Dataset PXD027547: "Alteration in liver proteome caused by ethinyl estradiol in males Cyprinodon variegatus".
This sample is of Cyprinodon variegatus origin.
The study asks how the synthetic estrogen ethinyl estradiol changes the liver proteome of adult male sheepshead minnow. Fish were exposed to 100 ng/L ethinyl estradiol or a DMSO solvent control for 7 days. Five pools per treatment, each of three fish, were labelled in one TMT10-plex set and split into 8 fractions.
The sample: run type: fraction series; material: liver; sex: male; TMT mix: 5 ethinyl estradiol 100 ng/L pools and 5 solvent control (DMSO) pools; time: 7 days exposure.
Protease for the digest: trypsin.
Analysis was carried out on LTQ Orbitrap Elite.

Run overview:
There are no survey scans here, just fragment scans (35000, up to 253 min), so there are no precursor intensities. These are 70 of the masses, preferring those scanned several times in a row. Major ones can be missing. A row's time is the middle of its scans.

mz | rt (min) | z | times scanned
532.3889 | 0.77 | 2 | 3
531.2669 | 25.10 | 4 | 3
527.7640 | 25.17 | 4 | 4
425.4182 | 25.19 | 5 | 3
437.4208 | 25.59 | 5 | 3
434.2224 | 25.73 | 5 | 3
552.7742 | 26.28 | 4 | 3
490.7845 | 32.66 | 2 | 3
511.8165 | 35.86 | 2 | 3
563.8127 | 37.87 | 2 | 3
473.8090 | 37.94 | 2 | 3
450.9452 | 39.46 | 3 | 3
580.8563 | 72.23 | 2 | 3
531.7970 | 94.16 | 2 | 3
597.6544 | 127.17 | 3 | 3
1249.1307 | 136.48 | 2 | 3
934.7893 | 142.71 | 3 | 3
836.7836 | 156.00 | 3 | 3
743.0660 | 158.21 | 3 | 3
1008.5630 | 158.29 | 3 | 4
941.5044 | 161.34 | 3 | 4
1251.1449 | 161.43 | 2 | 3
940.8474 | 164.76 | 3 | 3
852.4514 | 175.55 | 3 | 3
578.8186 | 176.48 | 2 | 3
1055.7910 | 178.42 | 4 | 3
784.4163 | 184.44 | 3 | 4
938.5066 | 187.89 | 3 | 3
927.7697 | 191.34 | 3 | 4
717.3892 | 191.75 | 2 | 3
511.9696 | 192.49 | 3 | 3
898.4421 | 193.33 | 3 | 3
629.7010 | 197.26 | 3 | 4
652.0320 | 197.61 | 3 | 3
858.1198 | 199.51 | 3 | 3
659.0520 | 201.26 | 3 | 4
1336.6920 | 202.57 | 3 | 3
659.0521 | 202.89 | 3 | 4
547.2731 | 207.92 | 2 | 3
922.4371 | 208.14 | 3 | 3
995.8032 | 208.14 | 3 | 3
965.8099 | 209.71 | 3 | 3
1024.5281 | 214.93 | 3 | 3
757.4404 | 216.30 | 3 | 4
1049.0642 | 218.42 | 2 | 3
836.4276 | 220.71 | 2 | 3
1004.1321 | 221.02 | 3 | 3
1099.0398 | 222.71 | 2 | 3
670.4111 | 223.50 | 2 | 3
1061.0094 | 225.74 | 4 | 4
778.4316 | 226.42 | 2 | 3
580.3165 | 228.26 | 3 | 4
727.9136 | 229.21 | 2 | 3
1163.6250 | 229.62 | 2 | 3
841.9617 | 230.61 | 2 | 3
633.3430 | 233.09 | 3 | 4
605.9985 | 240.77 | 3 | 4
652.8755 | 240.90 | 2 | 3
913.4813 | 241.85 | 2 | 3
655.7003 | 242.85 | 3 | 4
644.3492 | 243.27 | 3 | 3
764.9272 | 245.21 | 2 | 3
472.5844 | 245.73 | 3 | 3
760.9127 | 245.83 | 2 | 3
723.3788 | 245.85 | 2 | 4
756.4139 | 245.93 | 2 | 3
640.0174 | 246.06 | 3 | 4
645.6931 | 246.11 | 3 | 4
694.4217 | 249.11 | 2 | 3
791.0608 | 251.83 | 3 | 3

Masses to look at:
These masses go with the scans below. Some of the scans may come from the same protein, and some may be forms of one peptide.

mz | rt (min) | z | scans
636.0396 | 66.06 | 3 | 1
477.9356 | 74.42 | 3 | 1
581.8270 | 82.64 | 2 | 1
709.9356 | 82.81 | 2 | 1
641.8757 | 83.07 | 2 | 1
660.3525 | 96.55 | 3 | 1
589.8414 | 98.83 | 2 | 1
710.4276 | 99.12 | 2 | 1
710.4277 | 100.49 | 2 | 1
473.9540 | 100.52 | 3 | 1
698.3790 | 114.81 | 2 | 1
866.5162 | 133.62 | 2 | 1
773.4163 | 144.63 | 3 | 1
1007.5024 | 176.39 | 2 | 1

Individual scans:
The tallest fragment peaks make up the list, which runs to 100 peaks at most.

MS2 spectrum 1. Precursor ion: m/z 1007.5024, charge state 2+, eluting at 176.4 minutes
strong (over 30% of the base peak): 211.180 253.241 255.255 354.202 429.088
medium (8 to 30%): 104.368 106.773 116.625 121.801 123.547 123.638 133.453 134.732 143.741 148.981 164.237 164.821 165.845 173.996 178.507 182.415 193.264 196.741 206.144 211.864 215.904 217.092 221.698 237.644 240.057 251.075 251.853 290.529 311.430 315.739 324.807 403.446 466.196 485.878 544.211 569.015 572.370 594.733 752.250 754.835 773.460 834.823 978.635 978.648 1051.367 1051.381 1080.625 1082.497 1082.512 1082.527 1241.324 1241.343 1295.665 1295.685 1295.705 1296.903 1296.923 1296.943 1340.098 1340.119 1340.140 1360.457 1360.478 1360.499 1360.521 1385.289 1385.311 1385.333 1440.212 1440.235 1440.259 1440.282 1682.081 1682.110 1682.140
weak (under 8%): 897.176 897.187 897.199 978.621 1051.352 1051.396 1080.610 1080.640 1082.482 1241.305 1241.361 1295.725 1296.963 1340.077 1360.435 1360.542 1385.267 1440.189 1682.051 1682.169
Peak assignments: -
Match: no reliable match

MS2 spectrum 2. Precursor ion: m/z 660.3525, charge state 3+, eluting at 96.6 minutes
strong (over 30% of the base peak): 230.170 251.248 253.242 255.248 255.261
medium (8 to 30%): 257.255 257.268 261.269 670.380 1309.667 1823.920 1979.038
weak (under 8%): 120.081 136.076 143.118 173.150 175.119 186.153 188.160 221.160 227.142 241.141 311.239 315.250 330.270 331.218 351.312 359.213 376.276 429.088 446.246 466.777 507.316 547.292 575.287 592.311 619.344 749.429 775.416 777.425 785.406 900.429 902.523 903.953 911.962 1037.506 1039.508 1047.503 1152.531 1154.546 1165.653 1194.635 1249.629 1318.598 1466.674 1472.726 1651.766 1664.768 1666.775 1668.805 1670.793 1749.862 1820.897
Peak assignments:
m/z 120.081: imm. F
m/z 136.076: imm. Y
m/z 230.170: tag ion
m/z 331.218: a_1
m/z 359.213: b_1
m/z 376.276: y_1
m/z 446.246: b_2
m/z 466.777: b_4++
m/z 507.316: y_2
m/z 547.292: a_3
m/z 575.287: b_3
m/z 670.380: y_3
m/z 785.406: y_4
m/z 900.429: y_5
m/z 1047.503: y_6
m/z 1194.635: b_6
m/z 1309.667: b_7
m/z 1472.726: b_8
m/z 1979.038: parent
Match: (+229.16)-ESEK(+229.16)FDDYMK(+229.16) (0.90)
Protein: Cellular retinoic acid-binding protein 1 (A0A3Q2CK43)

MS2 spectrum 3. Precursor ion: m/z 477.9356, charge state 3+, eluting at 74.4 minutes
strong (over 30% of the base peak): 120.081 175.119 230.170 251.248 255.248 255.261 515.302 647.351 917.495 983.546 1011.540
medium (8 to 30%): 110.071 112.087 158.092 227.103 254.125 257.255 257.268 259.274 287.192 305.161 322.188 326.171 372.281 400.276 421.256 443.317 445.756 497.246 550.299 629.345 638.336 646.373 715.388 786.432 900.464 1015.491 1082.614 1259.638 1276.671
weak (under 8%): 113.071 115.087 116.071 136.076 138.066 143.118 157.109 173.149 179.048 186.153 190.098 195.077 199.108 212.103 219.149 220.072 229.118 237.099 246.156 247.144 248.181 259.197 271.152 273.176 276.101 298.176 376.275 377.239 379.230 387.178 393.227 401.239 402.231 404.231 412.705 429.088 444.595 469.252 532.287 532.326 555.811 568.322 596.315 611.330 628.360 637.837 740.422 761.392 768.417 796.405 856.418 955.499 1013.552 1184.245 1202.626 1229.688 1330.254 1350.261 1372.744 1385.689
Peak assignments:
m/z 112.087: imm. R-NH3
m/z 120.081: imm. F
m/z 157.109: y_1-H2O
m/z 158.092: y_1-NH3
m/z 175.119: y_1
m/z 199.108: int. PE-CO
m/z 219.149: int. VF-CO
m/z 227.103: int. PE
m/z 229.118: int. LD
m/z 230.170: tag ion
m/z 247.144: int. VF
m/z 259.197: a_1
m/z 271.152: int. NR
m/z 287.192: b_1
m/z 305.161: y_2-NH3
m/z 322.188: y_2
m/z 326.171: int. PEV
m/z 372.281: a_2
m/z 393.227: b_5++
m/z 400.276: b_2
m/z 402.231: y_6++
m/z 404.231: y_3-NH3
m/z 421.256: y_3
m/z 497.246: int. NRPE
m/z 515.302: b_3
m/z 532.287: y_4-H2O
m/z 550.299: y_4
m/z 555.811: b_8++
m/z 611.330: b_4-H2O
m/z 629.345: b_4
m/z 647.351: y_5
m/z 768.417: b_5-NH3
m/z 786.432: y_6-NH3
m/z 900.464: y_7-NH3
m/z 917.495: y_7
m/z 983.546: a_7
m/z 1011.540: b_7
m/z 1015.491: y_8-NH3
Match: (+229.16)-GLDNRPEVFR (0.99)
Protein: Cadherin-1 (A0A3Q2CGG9)

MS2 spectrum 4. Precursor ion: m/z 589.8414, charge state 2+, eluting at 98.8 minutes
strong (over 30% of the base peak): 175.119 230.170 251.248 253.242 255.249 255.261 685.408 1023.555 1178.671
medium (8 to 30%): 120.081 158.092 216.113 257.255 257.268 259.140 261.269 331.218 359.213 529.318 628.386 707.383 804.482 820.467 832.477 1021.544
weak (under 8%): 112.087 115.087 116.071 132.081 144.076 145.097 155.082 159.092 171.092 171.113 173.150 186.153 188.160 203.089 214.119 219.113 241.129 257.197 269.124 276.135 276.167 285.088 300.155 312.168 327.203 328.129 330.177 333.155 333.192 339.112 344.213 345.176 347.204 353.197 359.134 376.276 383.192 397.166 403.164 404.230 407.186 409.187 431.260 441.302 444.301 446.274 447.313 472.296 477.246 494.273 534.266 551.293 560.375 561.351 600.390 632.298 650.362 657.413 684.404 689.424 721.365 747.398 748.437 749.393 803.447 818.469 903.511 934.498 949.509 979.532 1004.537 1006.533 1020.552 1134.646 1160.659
Peak assignments:
m/z 112.087: imm. R-NH3
m/z 120.081: imm. F
m/z 158.092: y_1-NH3
m/z 175.119: y_1
m/z 214.119: int. GVG
m/z 230.170: tag ion
m/z 259.140: y_2-NH3
m/z 276.135: int. GFA
m/z 276.167: y_2
m/z 327.203: int. LGVG
m/z 330.177: y_3-NH3
m/z 331.218: a_1
m/z 347.204: y_3
m/z 359.213: b_1
m/z 444.301: a_2
m/z 472.296: b_2
m/z 477.246: y_4-NH3
m/z 494.273: y_4
m/z 529.318: b_3
m/z 534.266: y_5-NH3
m/z 551.293: y_5
m/z 600.390: a_4
m/z 628.386: b_4
m/z 650.362: y_6
m/z 657.413: a_5
m/z 685.408: b_5
m/z 707.383: y_7
m/z 803.447: y_8-NH3
m/z 804.482: a_6
m/z 820.467: y_8
m/z 832.477: b_6
m/z 903.511: b_7
m/z 1178.671: parent
Match: (+229.16)-ELGVGFATR (0.99)
Protein: Cellular retinoic acid-binding protein 1 (A0A3Q2CK43)

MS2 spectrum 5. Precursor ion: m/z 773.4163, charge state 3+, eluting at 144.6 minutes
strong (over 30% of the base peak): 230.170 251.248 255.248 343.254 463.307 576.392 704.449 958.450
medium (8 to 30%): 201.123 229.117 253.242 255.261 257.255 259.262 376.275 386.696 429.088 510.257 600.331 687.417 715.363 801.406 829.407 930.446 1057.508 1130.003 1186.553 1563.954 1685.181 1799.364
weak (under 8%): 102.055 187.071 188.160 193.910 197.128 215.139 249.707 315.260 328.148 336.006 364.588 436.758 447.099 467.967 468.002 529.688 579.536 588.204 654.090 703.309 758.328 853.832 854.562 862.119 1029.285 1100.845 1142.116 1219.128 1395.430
Peak assignments: -
Match: not identified

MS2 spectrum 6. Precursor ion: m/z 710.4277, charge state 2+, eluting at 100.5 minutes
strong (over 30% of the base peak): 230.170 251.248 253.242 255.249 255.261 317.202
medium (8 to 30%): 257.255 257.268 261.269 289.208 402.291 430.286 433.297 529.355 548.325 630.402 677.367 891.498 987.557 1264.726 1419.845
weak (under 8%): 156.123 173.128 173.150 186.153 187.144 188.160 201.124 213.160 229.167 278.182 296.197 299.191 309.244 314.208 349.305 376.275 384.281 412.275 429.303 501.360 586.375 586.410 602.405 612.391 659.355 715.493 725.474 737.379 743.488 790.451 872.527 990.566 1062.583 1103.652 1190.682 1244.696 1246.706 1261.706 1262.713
Peak assignments:
m/z 230.170: tag ion
m/z 289.208: a_1
m/z 296.197: int. IVT-H2O
m/z 314.208: int. IVT
m/z 317.202: b_1
m/z 376.275: y_1
m/z 402.291: a_2
m/z 412.275: b_2-H2O
m/z 430.286: b_2
m/z 433.297: y_2
m/z 501.360: a_3
m/z 529.355: b_3
m/z 548.325: y_3
m/z 602.405: a_4
m/z 612.391: b_4-H2O
m/z 630.402: b_4
m/z 659.355: y_4-H2O
m/z 677.367: y_4
m/z 715.493: a_5
m/z 725.474: b_5-H2O
m/z 743.488: b_5
m/z 790.451: y_5
m/z 872.527: b_6
m/z 891.498: y_6
m/z 987.557: b_7
m/z 990.566: y_7
m/z 1103.652: y_8
m/z 1419.845: parent
Match: (+229.16)-SIVTIEDGK(+229.16) (0.99)
Protein: Cellular retinoic acid-binding protein 1 (A0A3Q2CK43)

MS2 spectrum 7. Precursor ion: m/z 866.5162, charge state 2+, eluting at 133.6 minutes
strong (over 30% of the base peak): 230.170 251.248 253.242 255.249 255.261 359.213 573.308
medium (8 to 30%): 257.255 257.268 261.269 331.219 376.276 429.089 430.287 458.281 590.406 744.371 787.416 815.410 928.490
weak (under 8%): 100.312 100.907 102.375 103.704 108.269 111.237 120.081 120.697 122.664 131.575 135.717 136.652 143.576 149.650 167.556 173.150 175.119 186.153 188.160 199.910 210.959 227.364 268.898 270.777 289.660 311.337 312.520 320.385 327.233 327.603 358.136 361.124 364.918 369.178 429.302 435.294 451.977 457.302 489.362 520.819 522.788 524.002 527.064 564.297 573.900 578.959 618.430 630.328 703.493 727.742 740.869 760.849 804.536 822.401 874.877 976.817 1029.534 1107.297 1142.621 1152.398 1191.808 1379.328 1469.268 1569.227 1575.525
Peak assignments:
m/z 230.170: tag ion
m/z 331.219: a_1
m/z 358.136: int. N(+0.98)GNA
m/z 359.213: b_1
m/z 376.276: y_1
m/z 430.287: a_2
m/z 458.281: b_2
m/z 489.362: y_2
m/z 573.308: b_3
m/z 590.406: y_3
m/z 630.328: b_4
m/z 703.493: y_4
m/z 744.371: b_5
m/z 787.416: a_6
m/z 804.536: y_5
m/z 815.410: b_6
m/z 928.490: b_7
m/z 1029.534: b_8
m/z 1142.621: b_9
Match: (+229.16)-EVN(+0.98)GNALTLTLK(+229.16) (0.99)
Protein: Cellular retinoic acid-binding protein 1 (A0A3Q2CK43)

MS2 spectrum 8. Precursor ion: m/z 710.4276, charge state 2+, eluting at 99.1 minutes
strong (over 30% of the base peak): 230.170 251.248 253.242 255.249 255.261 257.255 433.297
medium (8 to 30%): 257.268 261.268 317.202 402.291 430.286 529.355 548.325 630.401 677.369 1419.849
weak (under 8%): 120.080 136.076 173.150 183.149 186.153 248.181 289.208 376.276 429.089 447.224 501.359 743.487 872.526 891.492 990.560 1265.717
The same precursor as scan 6. The peaks in common include that scan's b_5, b_6, y_1, y_2, y_3, y_4, y_6 and y_7.
Peak assignments:
m/z 230.170: tag ion
m/z 289.208: a_1
m/z 317.202: b_1
m/z 376.276: y_1
m/z 402.291: a_2
m/z 430.286: b_2
m/z 433.297: y_2
m/z 501.359: a_3
m/z 529.355: b_3
m/z 548.325: y_3
m/z 630.401: b_4
m/z 677.369: y_4
m/z 743.487: b_5
m/z 872.526: b_6
m/z 891.492: y_6
m/z 990.560: y_7
m/z 1419.849: parent
Match: (+229.16)-SIVTIEDGK(+229.16) (0.99)
Protein: Cellular retinoic acid-binding protein 1 (A0A3Q2CK43)

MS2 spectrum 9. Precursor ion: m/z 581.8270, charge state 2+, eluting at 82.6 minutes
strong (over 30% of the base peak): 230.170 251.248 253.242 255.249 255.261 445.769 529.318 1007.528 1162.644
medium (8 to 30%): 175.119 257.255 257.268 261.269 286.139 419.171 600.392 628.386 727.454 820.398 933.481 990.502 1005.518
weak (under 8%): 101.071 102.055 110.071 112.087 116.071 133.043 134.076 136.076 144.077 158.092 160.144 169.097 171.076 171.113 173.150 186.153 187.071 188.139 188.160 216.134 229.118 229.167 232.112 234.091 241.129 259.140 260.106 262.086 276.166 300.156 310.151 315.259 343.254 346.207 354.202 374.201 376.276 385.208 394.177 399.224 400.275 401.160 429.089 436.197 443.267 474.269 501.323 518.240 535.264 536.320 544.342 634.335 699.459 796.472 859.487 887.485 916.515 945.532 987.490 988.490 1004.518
Peak assignments:
m/z 102.055: imm. E
m/z 112.087: imm. R-NH3
m/z 133.043: imm. C(cam)
m/z 158.092: y_1-NH3
m/z 175.119: y_1
m/z 230.170: tag ion
m/z 259.140: y_2-NH3
m/z 276.166: y_2
m/z 286.139: int. GEV
m/z 315.259: a_1
m/z 343.254: b_1
m/z 385.208: int. GEVV
m/z 400.275: b_2
m/z 419.171: y_3-NH3
m/z 436.197: y_3
m/z 501.323: a_3
m/z 518.240: y_4-NH3
m/z 529.318: b_3
m/z 535.264: y_4
m/z 600.392: a_4
m/z 628.386: b_4
m/z 634.335: y_5
m/z 699.459: a_5
m/z 727.454: b_5
m/z 820.398: y_7
m/z 859.487: a_6
m/z 887.485: b_6
m/z 1162.644: parent
Match: (+229.16)-LGEVVC(+57.02)TR (0.99)
Protein: Cellular retinoic acid-binding protein 1 (A0A3Q2CK43)

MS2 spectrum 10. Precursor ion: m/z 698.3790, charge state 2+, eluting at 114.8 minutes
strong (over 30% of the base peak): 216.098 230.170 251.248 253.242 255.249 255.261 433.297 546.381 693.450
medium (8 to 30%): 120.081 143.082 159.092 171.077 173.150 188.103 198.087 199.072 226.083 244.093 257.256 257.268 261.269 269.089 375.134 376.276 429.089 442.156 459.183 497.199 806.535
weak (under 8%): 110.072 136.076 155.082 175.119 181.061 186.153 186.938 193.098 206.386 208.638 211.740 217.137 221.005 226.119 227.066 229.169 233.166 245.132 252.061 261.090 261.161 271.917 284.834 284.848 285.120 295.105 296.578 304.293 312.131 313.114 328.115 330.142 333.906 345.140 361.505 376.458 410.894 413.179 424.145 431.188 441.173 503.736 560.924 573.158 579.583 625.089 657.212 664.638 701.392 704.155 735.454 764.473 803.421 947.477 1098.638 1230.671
Peak assignments:
m/z 120.081: imm. F
m/z 188.103: a_2
m/z 198.087: b_2-H2O
m/z 199.072: b_2-NH3
m/z 216.098: b_2
m/z 230.170: tag ion
m/z 312.131: b_3-H2O
m/z 313.114: b_3-NH3
m/z 330.142: b_3
m/z 345.140: int. TNE
m/z 375.134: int. NEM
m/z 376.276: y_1
m/z 431.188: a_4
m/z 433.297: y_2
m/z 441.173: b_4-H2O
m/z 442.156: b_4-NH3
m/z 459.183: b_4
m/z 546.381: y_3
m/z 693.450: y_4
m/z 806.535: y_5
Match: NTNEMLFIGK(+229.16) (0.99)
Protein: Thyroxine-binding globulin (A0A3Q2DP64)

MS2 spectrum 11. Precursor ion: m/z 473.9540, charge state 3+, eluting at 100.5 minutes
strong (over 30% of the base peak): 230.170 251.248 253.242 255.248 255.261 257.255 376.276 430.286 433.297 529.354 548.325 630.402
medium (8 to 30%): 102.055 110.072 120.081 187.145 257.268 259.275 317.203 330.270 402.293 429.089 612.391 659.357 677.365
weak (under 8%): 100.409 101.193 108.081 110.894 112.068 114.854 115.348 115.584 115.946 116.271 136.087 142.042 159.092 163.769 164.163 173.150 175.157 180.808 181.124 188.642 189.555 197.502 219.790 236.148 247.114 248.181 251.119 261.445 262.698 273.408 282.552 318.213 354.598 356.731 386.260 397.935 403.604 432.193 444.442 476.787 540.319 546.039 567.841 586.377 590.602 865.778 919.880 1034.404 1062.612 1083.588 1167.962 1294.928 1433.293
Same neutral mass as scan 8, at another charge. The peaks in common include that scan's b_1, b_2, b_3, b_4, y_1, y_2, y_3 and y_4.
Peak assignments:
m/z 102.055: imm. E
m/z 188.642: y_1++
m/z 230.170: tag ion
m/z 317.203: b_1
m/z 376.276: y_1
m/z 402.293: a_2
m/z 430.286: b_2
m/z 433.297: y_2
m/z 529.354: b_3
m/z 548.325: y_3
m/z 612.391: b_4-H2O
m/z 630.402: b_4
m/z 659.357: y_4-H2O
m/z 677.365: y_4
Match: (+229.16)-SIVTIEDGK(+229.16) (0.99)
Protein: Cellular retinoic acid-binding protein 1 (A0A3Q2CK43)

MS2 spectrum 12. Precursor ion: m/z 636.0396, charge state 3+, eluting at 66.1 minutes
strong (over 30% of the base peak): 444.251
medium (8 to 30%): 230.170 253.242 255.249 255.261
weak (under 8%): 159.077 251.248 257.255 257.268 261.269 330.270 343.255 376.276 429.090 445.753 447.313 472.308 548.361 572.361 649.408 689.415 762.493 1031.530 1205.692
Peak assignments:
m/z 159.077: b_2
m/z 230.170: tag ion
m/z 376.276: y_1
m/z 447.313: y_2
m/z 548.361: y_3
m/z 649.408: y_4
m/z 762.493: y_5
m/z 1031.530: b_8
Match: TGSNK(+229.16)QEGIITTAK(+229.16) (0.90)
Protein: Cadherin-1 (A0A3Q2CGG9)

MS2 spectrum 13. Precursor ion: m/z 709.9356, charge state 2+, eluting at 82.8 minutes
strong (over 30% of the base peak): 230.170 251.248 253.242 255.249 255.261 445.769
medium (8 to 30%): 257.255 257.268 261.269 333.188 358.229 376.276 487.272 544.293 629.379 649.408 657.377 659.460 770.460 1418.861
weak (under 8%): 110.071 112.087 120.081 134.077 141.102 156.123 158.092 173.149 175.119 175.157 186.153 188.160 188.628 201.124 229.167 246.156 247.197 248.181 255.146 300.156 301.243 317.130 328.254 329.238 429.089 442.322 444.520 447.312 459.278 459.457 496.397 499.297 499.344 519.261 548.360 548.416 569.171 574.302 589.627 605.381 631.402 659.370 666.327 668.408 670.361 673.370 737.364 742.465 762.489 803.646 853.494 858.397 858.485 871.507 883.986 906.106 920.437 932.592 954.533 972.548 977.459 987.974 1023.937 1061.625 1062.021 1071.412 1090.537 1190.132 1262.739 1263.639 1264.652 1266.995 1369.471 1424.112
Relative to scan 12, this peptide measures about 487.24 Da lighter. Shared peaks include scan 12's y_1, y_2, y_3, y_4 and y_5. Shifted by that mass: that scan's b_8 to 544.293 (b_3 here).
Peak assignments:
m/z 230.170: tag ion
m/z 358.229: b_1
m/z 376.276: y_1
m/z 447.312: y_2
m/z 459.278: a_2
m/z 487.272: b_2
m/z 544.293: b_3
m/z 548.360: y_3
m/z 629.379: a_4
m/z 631.402: y_4-H2O
m/z 649.408: y_4
m/z 657.377: b_4
m/z 742.465: a_5
m/z 762.489: y_5
m/z 770.460: b_5
m/z 853.494: b_6-H2O
m/z 871.507: b_6
m/z 932.592: y_7
m/z 972.548: b_7
m/z 1418.861: parent
Match: (+229.16)-QEGIITTAK(+229.16) (0.99)
Protein: Cadherin-1 (A0A3Q2CGG9)
Further peaks fit a co-eluting peptide: (+229.16)-VIGSGTNLDSAR, 2+, precursor 709.90. Ions: y_1 175.119, y_2 246.156, y_3 333.188, b_2 442.322, b_3 499.344, b_7 858.485, y_9 920.437, y_10 977.459

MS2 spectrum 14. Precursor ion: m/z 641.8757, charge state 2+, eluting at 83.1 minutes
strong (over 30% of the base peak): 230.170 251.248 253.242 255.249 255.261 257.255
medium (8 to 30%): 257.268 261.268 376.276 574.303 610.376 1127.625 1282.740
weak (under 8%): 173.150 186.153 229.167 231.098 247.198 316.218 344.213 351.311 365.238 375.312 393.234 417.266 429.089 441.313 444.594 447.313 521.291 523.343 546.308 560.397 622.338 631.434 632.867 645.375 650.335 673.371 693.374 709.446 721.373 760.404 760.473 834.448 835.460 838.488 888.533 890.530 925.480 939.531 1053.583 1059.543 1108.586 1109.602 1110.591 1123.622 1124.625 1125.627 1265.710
Peak assignments:
m/z 230.170: tag ion
m/z 316.218: a_1
m/z 344.213: b_1
m/z 376.276: y_1
m/z 417.266: a_2
m/z 523.343: y_2
m/z 546.308: a_3
m/z 574.303: b_3
m/z 610.376: y_3
m/z 632.867: parent-H2O++
m/z 645.375: a_4
m/z 673.371: b_4
m/z 709.446: y_4
m/z 760.404: b_5
m/z 838.488: y_5
m/z 939.531: y_6
m/z 1282.740: parent
Match: (+229.16)-NTEVSFK(+229.16) (0.90)
Protein: Cellular retinoic acid-binding protein 1 (A0A3Q2CK43)

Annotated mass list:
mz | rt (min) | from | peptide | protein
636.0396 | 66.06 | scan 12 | TGSNK(+229.16)QEGIITTAK(+229.16) | Cadherin-1 (A0A3Q2CGG9)
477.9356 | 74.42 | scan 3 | (+229.16)-GLDNRPEVFR | Cadherin-1 (A0A3Q2CGG9)
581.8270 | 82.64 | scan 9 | (+229.16)-LGEVVC(+57.02)TR | Cellular retinoic acid-binding protein 1 (A0A3Q2CK43)
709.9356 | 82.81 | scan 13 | (+229.16)-QEGIITTAK(+229.16) | Cadherin-1 (A0A3Q2CGG9)
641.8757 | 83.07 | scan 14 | (+229.16)-NTEVSFK(+229.16) | Cellular retinoic acid-binding protein 1 (A0A3Q2CK43)
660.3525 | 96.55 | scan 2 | (+229.16)-ESEK(+229.16)FDDYMK(+229.16) | Cellular retinoic acid-binding protein 1 (A0A3Q2CK43)
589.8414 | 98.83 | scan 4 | (+229.16)-ELGVGFATR | Cellular retinoic acid-binding protein 1 (A0A3Q2CK43)
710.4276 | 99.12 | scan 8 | (+229.16)-SIVTIEDGK(+229.16) | Cellular retinoic acid-binding protein 1 (A0A3Q2CK43)
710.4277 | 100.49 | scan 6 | (+229.16)-SIVTIEDGK(+229.16) | Cellular retinoic acid-binding protein 1 (A0A3Q2CK43)
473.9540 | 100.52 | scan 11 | (+229.16)-SIVTIEDGK(+229.16) | Cellular retinoic acid-binding protein 1 (A0A3Q2CK43)
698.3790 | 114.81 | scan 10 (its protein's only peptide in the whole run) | NTNEMLFIGK(+229.16) | Thyroxine-binding globulin (A0A3Q2DP64) (rests on one peptide)
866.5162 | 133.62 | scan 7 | (+229.16)-EVN(+0.98)GNALTLTLK(+229.16) | Cellular retinoic acid-binding protein 1 (A0A3Q2CK43)
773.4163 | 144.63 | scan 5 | unassigned | -
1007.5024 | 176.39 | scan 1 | unassigned | -

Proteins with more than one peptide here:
- Scans 2, 4, 6, 7, 8, 9, 11 and 14: 6 peptides of Cellular retinoic acid-binding protein 1 (A0A3Q2CK43). These scans cover residues 58-76, 105-111, 128-136 and 153-172 of its 178 residues.
- Scans 3, 12 and 13: 3 peptides of Cadherin-1 (A0A3Q2CGG9). These scans cover residues 451-464 and 794-803 of its 902 residues.